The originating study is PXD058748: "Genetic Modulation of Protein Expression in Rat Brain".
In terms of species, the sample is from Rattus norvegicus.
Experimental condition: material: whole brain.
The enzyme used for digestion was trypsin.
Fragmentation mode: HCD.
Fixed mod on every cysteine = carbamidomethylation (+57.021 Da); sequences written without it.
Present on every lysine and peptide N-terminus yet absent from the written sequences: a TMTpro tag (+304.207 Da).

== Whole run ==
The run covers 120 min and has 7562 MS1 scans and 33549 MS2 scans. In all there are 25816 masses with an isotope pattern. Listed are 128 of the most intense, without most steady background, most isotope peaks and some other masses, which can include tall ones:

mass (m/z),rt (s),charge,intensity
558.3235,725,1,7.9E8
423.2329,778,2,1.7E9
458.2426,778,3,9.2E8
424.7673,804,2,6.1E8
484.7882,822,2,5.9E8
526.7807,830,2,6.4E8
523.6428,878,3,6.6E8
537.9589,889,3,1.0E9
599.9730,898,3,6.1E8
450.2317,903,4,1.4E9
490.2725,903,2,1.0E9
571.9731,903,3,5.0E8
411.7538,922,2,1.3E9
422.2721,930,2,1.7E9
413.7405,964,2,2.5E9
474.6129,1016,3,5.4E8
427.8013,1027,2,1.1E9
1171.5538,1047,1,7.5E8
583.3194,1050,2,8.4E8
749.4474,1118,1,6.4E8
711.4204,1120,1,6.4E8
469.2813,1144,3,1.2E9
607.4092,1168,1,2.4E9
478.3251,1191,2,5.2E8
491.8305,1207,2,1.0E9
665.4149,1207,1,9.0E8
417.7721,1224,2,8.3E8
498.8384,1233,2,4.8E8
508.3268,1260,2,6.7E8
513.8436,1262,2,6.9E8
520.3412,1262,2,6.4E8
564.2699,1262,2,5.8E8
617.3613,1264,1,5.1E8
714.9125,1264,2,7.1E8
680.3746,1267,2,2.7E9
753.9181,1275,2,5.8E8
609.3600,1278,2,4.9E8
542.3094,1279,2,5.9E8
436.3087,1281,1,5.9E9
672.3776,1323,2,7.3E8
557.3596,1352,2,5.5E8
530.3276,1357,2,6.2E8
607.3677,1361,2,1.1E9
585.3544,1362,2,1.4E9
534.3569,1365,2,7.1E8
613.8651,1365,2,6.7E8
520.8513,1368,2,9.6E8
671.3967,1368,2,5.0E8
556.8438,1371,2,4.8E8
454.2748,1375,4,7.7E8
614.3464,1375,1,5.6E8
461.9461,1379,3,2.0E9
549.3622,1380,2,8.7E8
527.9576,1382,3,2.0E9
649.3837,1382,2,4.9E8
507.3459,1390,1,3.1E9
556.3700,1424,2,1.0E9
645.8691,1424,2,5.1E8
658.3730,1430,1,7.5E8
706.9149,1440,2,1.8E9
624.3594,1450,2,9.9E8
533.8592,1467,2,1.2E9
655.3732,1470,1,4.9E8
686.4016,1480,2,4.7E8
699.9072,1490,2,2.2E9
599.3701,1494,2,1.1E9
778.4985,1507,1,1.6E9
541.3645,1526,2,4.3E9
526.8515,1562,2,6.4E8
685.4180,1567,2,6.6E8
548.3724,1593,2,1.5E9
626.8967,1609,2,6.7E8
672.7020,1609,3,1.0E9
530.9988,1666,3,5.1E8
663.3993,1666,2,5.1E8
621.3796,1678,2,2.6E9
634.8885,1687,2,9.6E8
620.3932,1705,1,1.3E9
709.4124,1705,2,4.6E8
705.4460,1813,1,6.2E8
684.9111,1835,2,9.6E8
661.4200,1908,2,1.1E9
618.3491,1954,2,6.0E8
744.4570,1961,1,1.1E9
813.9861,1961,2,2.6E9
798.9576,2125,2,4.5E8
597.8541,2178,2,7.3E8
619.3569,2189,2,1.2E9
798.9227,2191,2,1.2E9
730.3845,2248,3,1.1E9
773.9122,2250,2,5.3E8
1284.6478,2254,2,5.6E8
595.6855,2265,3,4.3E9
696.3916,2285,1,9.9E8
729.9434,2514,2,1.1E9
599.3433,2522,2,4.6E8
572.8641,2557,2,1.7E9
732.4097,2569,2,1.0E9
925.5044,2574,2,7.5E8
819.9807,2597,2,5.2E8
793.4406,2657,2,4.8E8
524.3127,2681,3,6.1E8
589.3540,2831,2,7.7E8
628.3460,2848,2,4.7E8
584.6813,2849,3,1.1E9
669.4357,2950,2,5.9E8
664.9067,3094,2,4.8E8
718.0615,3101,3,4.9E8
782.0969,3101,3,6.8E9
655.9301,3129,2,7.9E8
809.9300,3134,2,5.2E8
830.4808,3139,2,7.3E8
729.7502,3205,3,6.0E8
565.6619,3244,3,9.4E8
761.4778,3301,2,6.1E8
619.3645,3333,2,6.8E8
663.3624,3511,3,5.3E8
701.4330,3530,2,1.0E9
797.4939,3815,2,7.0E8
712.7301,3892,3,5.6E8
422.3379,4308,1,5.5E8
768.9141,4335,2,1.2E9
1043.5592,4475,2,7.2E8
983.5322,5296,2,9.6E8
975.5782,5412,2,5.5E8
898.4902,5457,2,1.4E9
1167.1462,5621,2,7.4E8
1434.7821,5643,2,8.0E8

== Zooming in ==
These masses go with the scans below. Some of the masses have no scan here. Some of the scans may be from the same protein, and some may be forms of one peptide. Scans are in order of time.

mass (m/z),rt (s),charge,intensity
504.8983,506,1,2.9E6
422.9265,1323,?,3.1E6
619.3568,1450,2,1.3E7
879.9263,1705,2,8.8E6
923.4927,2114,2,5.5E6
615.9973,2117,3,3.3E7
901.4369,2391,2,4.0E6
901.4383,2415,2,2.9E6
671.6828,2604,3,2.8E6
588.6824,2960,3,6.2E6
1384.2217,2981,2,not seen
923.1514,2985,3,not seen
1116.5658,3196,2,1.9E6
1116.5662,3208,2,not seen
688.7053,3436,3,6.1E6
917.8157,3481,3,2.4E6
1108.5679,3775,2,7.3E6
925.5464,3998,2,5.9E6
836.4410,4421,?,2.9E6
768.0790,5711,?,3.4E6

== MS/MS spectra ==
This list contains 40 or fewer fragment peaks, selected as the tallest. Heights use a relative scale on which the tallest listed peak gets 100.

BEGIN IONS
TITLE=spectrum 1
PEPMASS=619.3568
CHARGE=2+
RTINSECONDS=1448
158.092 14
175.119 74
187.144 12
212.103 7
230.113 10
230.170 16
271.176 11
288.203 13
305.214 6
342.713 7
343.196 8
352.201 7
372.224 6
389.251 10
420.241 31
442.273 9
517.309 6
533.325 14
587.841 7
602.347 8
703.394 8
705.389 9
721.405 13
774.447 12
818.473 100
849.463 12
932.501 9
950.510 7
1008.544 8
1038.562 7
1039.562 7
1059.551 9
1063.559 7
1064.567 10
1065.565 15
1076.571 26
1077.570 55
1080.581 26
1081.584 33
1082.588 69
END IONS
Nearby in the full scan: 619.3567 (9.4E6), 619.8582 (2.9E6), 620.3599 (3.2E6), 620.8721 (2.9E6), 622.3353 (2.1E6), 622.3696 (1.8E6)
Interpretation: DLSTQTIR
Reliability: 50%
Lower-ranked matches: DLSTQTLR (50%)
Protein: Dihydroorotate dehydrogenase (quinone), mitochondrial (Dhodh, Q63707)
Assignments, taking the likeliest candidate:
y1-NH3 158.092
y1 175.119
int. TQ-H2O 212.103
int. TQ 230.113
y2-NH3 271.176
y2 288.203
tag ion 305.214
int. QTI 343.196
y3-NH3 372.224
y3 389.251
b1 420.241
y4 517.309
b2 533.325
b3-H2O 602.347
b4-H2O 703.394
y6 705.389
b4 721.405
y7 818.473
b5 849.463
b6-H2O 932.501
b6 950.510

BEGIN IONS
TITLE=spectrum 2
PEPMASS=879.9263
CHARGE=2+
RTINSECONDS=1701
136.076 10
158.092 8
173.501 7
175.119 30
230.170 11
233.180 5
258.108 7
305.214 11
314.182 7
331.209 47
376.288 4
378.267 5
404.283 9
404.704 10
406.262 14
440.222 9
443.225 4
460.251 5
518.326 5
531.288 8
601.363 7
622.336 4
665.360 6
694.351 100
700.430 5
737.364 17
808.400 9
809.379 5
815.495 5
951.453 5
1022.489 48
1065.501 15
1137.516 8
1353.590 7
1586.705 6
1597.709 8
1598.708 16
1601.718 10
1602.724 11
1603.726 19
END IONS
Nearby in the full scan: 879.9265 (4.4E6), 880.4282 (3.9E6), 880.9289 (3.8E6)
Interpretation: TSEDAAADYAEGVR
Reliability: 99%
Lower-ranked matches: none found
Protein: Dihydroorotate dehydrogenase (quinone), mitochondrial (Dhodh, Q63707)
Assignments:
imm. Y 136.076
y1-NH3 158.092
y1 175.119
int. DAA 258.108
tag ion 305.214
y3-NH3 314.182
y3 331.209
a1 378.267
b1 406.262
y4-NH3 443.225
y4 460.251
y5 531.288
b3 622.336
y6 694.351
b4 737.364
b5 808.400
y7 809.379
y9 951.453
y10 1022.489
b8 1065.501
y11 1137.516
y13 1353.590

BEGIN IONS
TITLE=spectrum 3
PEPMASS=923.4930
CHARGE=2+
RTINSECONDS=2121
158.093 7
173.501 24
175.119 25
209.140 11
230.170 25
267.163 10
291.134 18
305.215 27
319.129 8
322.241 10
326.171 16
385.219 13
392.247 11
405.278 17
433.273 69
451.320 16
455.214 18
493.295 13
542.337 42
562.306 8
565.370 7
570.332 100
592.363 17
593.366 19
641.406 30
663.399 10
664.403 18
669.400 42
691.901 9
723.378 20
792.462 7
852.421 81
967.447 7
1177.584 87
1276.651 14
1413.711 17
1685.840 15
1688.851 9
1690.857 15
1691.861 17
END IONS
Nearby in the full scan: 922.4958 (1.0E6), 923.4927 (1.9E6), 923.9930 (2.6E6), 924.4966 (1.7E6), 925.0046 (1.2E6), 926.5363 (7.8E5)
Interpretation: QHVPLDEYSANLR
Reliability: 99%
Lower-ranked matches: none found
Protein: Isoamyl acetate-hydrolyzing esterase 1 homolog (Iah1, Q711G3)
Assignments:
y1-NH3 158.093
y1 175.119
tag ion 305.215
int. PLD 326.171
y3-NH3 385.219
a1 405.278
b1 433.273
int. PLDE 455.214
a2 542.337
b7(2+) 562.306
b2 570.332
a3 641.406
b3 669.400
y6 723.378
y7 852.421
y8 967.447
y10 1177.584
y11 1276.651
y12 1413.711

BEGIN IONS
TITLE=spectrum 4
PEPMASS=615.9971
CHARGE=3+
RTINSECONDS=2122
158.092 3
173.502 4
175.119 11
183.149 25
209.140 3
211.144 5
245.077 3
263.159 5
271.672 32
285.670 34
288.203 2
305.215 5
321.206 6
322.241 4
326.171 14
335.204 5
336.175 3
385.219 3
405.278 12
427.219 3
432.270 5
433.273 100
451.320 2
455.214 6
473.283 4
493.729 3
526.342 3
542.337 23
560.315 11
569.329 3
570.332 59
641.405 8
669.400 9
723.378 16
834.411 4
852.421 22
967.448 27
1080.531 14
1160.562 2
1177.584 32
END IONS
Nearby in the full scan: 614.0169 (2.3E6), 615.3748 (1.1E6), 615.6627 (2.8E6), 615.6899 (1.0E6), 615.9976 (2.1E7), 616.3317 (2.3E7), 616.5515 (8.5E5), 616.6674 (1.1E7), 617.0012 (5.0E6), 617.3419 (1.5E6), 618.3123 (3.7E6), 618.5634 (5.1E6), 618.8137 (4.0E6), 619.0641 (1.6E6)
The same neutral mass as scan 3, in a different charge state and at about the same time. Recurring here: scan 3's b1, b2, b3, y1, y6, y7, y8 and y10.
Interpretation: QHVPLDEYSANLR
Reliability: 99%
Lower-ranked matches: none found
Protein: Isoamyl acetate-hydrolyzing esterase 1 homolog (Iah1, Q711G3)
Assignments:
y1-NH3 158.092
y1 175.119
int. PL-CO 183.149
int. PL 211.144
int. DE 245.077
b2(2+) 285.670
y2 288.203
tag ion 305.215
int. PLD 326.171
b3(2+) 335.204
y3-NH3 385.219
a1 405.278
b1 433.273
int. PLDE 455.214
y4 473.283
a2 542.337
y5 560.315
b2 570.332
a3 641.405
b3 669.400
y6 723.378
y7-H2O 834.411
y7 852.421
y8 967.448
y9 1080.531
y10-NH3 1160.562
y10 1177.584

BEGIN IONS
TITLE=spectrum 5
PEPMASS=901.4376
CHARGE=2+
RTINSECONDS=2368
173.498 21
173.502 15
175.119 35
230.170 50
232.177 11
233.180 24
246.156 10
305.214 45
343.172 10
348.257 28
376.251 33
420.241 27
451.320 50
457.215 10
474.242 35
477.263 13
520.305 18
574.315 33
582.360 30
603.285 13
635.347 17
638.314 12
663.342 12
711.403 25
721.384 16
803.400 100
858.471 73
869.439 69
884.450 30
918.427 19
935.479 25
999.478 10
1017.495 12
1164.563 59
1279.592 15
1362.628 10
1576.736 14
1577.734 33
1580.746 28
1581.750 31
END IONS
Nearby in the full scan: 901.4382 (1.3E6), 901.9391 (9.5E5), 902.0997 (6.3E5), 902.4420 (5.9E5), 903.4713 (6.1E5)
Interpretation: AM(+15.99)DFVDVTENNAR
Reliability: 99%
Lower-ranked matches: none found
Protein: Glutamine amidotransferase-like class 1 domain-containing protein 1 (Gatd1, M0R4Z8)
Assignments:
y1 175.119
y2 246.156
tag ion 305.214
y3-NH3 343.172
a1 348.257
b1 376.251
y4-NH3 457.215
y4 474.242
b3-CH4SO 574.315
y5 603.285
b3 638.314
b4-CH4SO 721.384
y7 803.400
precursor-CH4SO(2+) 869.439
b5 884.450
y8 918.427
b6-CH4SO 935.479
b6 999.478
y9 1017.495
y10 1164.563
y11 1279.592
y12-CH4SO 1362.628

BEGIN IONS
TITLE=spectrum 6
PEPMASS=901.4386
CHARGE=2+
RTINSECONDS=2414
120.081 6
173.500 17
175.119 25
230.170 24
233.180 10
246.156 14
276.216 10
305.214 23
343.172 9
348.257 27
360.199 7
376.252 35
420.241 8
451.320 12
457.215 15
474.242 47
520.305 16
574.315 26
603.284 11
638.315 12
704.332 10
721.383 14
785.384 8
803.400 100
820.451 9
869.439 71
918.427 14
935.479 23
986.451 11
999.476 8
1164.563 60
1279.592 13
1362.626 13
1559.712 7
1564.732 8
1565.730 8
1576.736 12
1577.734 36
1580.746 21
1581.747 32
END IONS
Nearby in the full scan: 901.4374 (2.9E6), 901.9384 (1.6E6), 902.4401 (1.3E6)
The same precursor as scan 5. Recurring here: that scan's y1, y2, y4, y5, y7, y8, y10 and y11.
Interpretation: AM(+15.99)DFVDVTENNAR
Reliability: 99%
Lower-ranked matches: none found
Protein: Glutamine amidotransferase-like class 1 domain-containing protein 1 (Gatd1, M0R4Z8)
Assignments:
imm. F 120.081
y1 175.119
y2 246.156
tag ion 305.214
y3-NH3 343.172
a1 348.257
y3 360.199
b1 376.252
y4-NH3 457.215
y4 474.242
b3-CH4SO 574.315
y5 603.284
b3 638.315
y6 704.332
b4-CH4SO 721.383
b4 785.384
y7 803.400
b5-CH4SO 820.451
precursor-CH4SO(2+) 869.439
y8 918.427
b6-CH4SO 935.479
b6 999.476
y10 1164.563
y11 1279.592
y12-CH4SO 1362.626

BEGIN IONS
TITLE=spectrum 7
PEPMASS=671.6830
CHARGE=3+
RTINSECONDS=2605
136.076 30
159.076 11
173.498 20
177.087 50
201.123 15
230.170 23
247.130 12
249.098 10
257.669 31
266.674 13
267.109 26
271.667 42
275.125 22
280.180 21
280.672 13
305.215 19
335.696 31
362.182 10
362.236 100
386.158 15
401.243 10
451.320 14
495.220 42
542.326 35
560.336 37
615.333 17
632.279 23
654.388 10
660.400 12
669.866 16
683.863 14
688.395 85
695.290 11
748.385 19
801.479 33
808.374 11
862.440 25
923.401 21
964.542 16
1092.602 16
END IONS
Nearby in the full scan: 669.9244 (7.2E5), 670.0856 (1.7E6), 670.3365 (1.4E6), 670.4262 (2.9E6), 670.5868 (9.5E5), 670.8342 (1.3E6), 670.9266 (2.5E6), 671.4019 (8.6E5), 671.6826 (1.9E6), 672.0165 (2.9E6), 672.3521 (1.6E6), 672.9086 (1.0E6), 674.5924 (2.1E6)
Interpretation: GPTQIYQHHELDLSA
Reliability: 99%
Lower-ranked matches: none found
Protein: Leucine-rich repeat LGI family, member 4 (Lgi4, F7FDT1)
Assignments:
imm. Y 136.076
y2-H2O 159.076
y2 177.087
int. LS 201.123
int. HH-CO 247.130
int. HE-H2O 249.098
int. HE 267.109
int. HH 275.125
tag ion 305.215
b1 362.236
int. HELD 495.220
b3-H2O 542.326
b3 560.336
b8(2+) 615.333
a4 660.400
b9(2+) 683.863
b4 688.395
b10(2+) 748.385
b5 801.479
b12(2+) 862.440
b6 964.542
b7 1092.602

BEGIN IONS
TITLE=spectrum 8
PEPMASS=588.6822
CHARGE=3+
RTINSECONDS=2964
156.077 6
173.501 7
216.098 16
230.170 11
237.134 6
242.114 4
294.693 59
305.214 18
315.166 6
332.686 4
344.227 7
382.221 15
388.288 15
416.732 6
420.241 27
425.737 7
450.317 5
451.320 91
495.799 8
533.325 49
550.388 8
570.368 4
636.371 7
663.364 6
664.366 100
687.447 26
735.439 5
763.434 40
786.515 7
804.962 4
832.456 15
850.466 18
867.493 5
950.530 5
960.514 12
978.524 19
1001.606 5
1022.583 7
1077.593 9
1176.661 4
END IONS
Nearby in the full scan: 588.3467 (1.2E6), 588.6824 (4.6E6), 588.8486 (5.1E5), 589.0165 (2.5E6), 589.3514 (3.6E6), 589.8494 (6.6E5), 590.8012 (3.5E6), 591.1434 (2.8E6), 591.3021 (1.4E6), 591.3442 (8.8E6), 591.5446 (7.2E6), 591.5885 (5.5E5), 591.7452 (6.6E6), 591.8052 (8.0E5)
Interpretation: DLMVSQVVHK
Reliability: 99%
Lower-ranked matches: none found
Protein: Serine protease inhibitor A3N (Serpina3n, P09006)
Assignments:
int. SQ 216.098
int. VH 237.134
y2(2+) 294.693
tag ion 305.214
int. VSQ 315.166
y3(2+) 344.227
b1 420.241
y1 451.320
b2 533.325
y2-H2O 570.368
a3 636.371
b3 664.366
y3 687.447
a4 735.439
b4 763.434
y4 786.515
b5-H2O 832.456
b5 850.466
a6 950.530
b6-H2O 960.514
b6 978.524
y6 1001.606
b7 1077.593
b8 1176.661

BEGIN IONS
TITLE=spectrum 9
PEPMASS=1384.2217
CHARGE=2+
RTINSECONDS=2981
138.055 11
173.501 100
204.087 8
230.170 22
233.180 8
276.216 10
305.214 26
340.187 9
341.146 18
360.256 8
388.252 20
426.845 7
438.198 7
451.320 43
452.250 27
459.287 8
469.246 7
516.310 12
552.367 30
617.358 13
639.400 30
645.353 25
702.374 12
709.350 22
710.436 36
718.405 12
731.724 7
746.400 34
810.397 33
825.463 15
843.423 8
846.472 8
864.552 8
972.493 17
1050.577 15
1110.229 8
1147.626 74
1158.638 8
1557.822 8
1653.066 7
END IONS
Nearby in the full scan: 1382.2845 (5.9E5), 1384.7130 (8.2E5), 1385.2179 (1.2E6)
Interpretation: M(+15.99)AGETPELTLEQPPQDASTK
Reliability: 99%
Lower-ranked matches: none found
Protein: Apoptosis regulator BAX (Bax, Q63690)
Assignments:
tag ion 305.214
int. PEL 340.187
int. PQD 341.146
int. PPQD 438.198
y1 451.320
b1 452.250
b2-CH4SO 459.287
b3-CH4SO 516.310
y2 552.367
y3 639.400
b4-CH4SO 645.353
b4 709.350
y4 710.436
b5-CH4SO 746.400
b5 810.397
y5 825.463
b7-CH4SO 972.493
y7 1050.577
y8 1147.626

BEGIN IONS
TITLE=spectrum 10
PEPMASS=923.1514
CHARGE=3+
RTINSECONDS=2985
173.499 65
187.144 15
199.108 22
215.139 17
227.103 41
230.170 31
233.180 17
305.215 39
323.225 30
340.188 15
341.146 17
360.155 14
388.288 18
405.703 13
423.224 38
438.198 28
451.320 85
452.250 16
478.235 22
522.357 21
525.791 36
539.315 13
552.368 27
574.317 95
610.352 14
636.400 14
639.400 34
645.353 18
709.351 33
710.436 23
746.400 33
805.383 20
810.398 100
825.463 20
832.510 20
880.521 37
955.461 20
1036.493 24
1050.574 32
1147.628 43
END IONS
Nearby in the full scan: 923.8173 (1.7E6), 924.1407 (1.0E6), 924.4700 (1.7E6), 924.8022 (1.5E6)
The same neutral mass as scan 9, at another charge and at about the same time. Shared peaks include that scan's b5, y1, y2, y3, y4, y5, y7 and y8.
Interpretation: M(+15.99)AGETPELTLEQPPQDASTK
Reliability: 99%
Lower-ranked matches: none found
Protein: Apoptosis regulator BAX (Bax, Q63690)
Assignments:
int. LT-CO 187.144
int. TP 199.108
int. LT 215.139
int. PE 227.103
tag ion 305.215
int. PEL 340.188
int. PQD 341.146
int. PPQD 438.198
y1 451.320
b1 452.250
y7(2+) 525.791
y2 552.368
y8(2+) 574.317
y3 639.400
b4-CH4SO 645.353
b4 709.351
y4 710.436
b5-CH4SO 746.400
b5 810.398
y5 825.463
b7 1036.493
y7 1050.574
y8 1147.628

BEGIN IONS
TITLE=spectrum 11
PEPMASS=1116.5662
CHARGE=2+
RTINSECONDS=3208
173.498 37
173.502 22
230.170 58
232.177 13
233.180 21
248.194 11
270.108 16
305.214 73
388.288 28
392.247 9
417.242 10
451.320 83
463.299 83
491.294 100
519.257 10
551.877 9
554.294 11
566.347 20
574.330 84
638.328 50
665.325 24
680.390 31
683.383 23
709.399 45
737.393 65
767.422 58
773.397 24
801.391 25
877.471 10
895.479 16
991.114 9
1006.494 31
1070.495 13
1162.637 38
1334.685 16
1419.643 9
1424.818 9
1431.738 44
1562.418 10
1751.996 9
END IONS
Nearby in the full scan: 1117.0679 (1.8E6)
Interpretation: WM(+15.99)YPGDGPLQSNDK
Reliability: 99%
Lower-ranked matches: none found
Protein: Rabphilin-3A (Rph3a, P47709)
Assignments:
int. PGD 270.108
tag ion 305.214
y1 451.320
a1 463.299
b1 491.294
y2 566.347
b2-CH4SO 574.330
b2 638.328
y3 680.390
b3-CH4SO 737.393
y4 767.422
a3 773.397
b3 801.391
y5-H2O 877.471
y5 895.479
b6-CH4SO 1006.494
b6 1070.495
y8 1162.637
y10 1334.685
y11 1431.738

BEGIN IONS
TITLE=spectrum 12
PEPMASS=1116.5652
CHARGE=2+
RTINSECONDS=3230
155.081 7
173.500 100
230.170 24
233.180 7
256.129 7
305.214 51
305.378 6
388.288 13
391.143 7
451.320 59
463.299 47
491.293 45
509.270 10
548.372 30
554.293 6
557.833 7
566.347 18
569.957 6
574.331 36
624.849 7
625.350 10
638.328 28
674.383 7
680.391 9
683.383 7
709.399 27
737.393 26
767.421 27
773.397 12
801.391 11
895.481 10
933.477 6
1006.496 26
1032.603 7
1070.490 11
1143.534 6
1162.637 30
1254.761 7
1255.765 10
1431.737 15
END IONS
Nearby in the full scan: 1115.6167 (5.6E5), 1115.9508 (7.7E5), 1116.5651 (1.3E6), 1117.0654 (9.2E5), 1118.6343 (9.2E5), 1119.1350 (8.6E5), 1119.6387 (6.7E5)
Same precursor as scan 11 and at about the same time. Shared peaks include scan 11's b6, y1, y2, y3, y4, y5, y8 and y11.
Interpretation: WM(+15.99)YPGDGPLQSNDK
Reliability: 99%
Lower-ranked matches: none found
Protein: Rabphilin-3A (Rph3a, P47709)
Assignments:
int. PG 155.081
tag ion 305.214
y1 451.320
a1 463.299
b1 491.293
y2 566.347
b2-CH4SO 574.331
b2 638.328
y3 680.391
b3-CH4SO 737.393
y4 767.421
a3 773.397
b3 801.391
y5 895.481
b6-CH4SO 1006.496
b6 1070.490
y8 1162.637
y11 1431.737

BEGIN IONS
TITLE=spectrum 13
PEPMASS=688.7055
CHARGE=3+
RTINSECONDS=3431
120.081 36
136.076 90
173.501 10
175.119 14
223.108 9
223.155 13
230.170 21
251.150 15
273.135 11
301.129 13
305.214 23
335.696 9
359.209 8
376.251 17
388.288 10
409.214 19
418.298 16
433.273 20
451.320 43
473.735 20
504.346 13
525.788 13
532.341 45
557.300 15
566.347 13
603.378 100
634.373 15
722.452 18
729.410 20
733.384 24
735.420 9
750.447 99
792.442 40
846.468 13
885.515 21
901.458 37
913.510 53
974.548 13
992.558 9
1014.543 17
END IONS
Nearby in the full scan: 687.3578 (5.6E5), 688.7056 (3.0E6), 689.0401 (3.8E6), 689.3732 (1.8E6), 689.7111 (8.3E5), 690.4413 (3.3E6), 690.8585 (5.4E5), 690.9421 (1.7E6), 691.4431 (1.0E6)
Interpretation: AGVAFYHLGDYDK
Reliability: 99%
Lower-ranked matches: none found
Protein: Tetratricopeptide repeat domain 9 (Ttc9, D3ZS76)
Assignments:
imm. F 120.081
imm. Y 136.076
int. HL-CO 223.155
int. HL 251.150
int. YH-CO 273.135
int. YH 301.129
tag ion 305.214
b1 376.251
b2 433.273
y1 451.320
a3 504.346
b7(2+) 525.788
b3 532.341
y2 566.347
b4 603.378
a5 722.452
y3 729.410
b5 750.447
a6 885.515
y5 901.458
b6 913.510
y6 1014.543

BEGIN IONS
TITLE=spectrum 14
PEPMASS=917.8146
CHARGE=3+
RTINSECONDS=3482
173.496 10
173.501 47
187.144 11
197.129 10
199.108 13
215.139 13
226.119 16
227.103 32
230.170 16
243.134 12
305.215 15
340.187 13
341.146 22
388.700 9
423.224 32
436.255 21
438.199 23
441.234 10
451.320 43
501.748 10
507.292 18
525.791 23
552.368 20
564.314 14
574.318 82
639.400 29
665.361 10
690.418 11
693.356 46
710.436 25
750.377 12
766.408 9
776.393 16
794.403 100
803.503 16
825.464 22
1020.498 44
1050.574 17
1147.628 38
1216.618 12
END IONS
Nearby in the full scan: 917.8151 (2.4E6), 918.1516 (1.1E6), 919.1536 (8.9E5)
Compared with scan 9, the neutral mass is about 16.01 Da lighter. The peaks in common include that scan's y1, y2, y3, y4, y5, y7 and y8. Shifted by that mass: that scan's b4 to 693.356, b5 to 794.403.
Interpretation: MAGETPELTLEQPPQDASTK
Reliability: 99%
Lower-ranked matches: none found
Protein: Apoptosis regulator BAX (Bax, Q63690)
Assignments:
int. LT-CO 187.144
int. LT-H2O 197.129
int. TP 199.108
int. LT 215.139
int. QP 226.119
int. PE 227.103
int. EL 243.134
tag ion 305.215
int. PEL 340.187
int. PQD 341.146
b1 436.255
int. PPQD 438.199
int. TPEL 441.234
y1 451.320
b2 507.292
y7(2+) 525.791
y2 552.368
b3 564.314
y8(2+) 574.318
y3 639.400
a4 665.361
b4 693.356
y4 710.436
a5 766.408
b5-H2O 776.393
b5 794.403
y5 825.464
b7 1020.498
y7 1050.574
y8 1147.628
b9-H2O 1216.618

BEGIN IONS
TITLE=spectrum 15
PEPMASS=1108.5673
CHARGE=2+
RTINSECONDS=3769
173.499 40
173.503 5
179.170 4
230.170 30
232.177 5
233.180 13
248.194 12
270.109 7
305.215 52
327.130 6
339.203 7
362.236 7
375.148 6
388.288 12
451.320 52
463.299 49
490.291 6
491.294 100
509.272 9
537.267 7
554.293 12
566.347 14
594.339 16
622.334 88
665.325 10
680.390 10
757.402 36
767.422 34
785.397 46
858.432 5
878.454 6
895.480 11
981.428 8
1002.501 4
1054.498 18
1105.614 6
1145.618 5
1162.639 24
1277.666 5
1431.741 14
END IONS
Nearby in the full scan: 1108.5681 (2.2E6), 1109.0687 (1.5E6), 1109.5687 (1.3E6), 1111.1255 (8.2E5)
Against scan 12, this peptide measures about 16.00 Da lighter. Shared peaks include scan 12's b1, y1, y2, y3, y4, y5, y8 and y11. Moved by the same mass: that scan's b2 to 622.334, b3 to 785.397, b6 to 1054.498.
Interpretation: WMYPGDGPLQSNDK
Reliability: 99%
Lower-ranked matches: none found
Protein: Rabphilin-3A (Rph3a, P47709)
Assignments:
int. PGD 270.109
tag ion 305.215
int. PGDG 327.130
int. PLQ 339.203
y1 451.320
a1 463.299
b1 491.294
int. PGDGPL 537.267
y2 566.347
a2 594.339
b2 622.334
y3 680.390
a3 757.402
y4 767.422
b3 785.397
y5-NH3 878.454
y5 895.480
b6 1054.498
y7 1105.614
y8-NH3 1145.618
y8 1162.639
y9 1277.666
y11 1431.741

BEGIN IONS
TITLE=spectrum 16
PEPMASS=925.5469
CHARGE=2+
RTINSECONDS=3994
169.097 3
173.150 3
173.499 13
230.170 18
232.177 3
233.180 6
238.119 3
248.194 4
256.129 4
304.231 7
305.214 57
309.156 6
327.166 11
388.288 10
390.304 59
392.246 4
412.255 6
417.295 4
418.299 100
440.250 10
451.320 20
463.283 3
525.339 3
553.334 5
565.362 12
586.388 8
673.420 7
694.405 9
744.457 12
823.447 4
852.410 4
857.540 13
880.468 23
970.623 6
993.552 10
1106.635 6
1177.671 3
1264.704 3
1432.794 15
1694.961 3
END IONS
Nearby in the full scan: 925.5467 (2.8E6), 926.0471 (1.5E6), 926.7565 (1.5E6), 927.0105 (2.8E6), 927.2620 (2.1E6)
Interpretation: LPASALLGEENK
Reliability: 99%
Lower-ranked matches: none found
Protein: Long-chain specific acyl-CoA dehydrogenase, mitochondrial (Acadl, P15650)
Assignments:
int. PA 169.097
int. PAS-H2O 238.119
int. PAS 256.129
tag ion 305.214
int. PASA 327.166
a1 390.304
b1 418.299
int. PASAL 440.250
y1 451.320
int. PASALL 553.334
y2 565.362
b3 586.388
b4 673.420
y3 694.405
b5 744.457
y4 823.447
b6 857.540
y5 880.468
b7 970.623
y6 993.552
y7 1106.635
y8 1177.671
y9 1264.704
y11 1432.794

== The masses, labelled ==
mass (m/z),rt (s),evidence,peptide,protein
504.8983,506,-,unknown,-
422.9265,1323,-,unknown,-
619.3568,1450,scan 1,DLSTQTIR (I or L uncertain),Dhodh
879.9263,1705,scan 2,TSEDAAADYAEGVR,Dhodh
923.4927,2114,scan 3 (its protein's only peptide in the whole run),QHVPLDEYSANLR,Iah1 (rests on one peptide)
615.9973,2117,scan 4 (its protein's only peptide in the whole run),QHVPLDEYSANLR,Iah1 (rests on one peptide)
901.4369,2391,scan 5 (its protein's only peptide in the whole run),AM(+15.99)DFVDVTENNAR,Gatd1 (rests on one peptide)
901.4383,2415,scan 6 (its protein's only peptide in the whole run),AM(+15.99)DFVDVTENNAR,Gatd1 (rests on one peptide)
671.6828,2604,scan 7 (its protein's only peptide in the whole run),GPTQIYQHHELDLSA,Lgi4 (rests on one peptide)
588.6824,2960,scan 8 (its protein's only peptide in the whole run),DLMVSQVVHK,Serpina3n (rests on one peptide)
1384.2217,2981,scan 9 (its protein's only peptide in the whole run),M(+15.99)AGETPELTLEQPPQDASTK,Bax (rests on one peptide)
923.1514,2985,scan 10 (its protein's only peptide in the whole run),M(+15.99)AGETPELTLEQPPQDASTK,Bax (rests on one peptide)
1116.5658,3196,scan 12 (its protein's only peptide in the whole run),WM(+15.99)YPGDGPLQSNDK,Rph3a (rests on one peptide)
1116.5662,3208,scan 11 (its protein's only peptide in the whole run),WM(+15.99)YPGDGPLQSNDK,Rph3a (rests on one peptide)
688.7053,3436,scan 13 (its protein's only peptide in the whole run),AGVAFYHLGDYDK,Ttc9 (rests on one peptide)
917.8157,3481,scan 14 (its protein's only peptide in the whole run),MAGETPELTLEQPPQDASTK,Bax (rests on one peptide)
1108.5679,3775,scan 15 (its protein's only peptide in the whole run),WMYPGDGPLQSNDK,Rph3a (rests on one peptide)
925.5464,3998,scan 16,LPASALLGEENK,Acadl
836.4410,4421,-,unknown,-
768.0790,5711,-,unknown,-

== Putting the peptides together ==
- Scans 1 and 2: 2 peptides of Dihydroorotate dehydrogenase (quinone), mitochondrial (Dhodh, Q63707). These scans cover residues 186-199 and 310-317 of its 395 residues.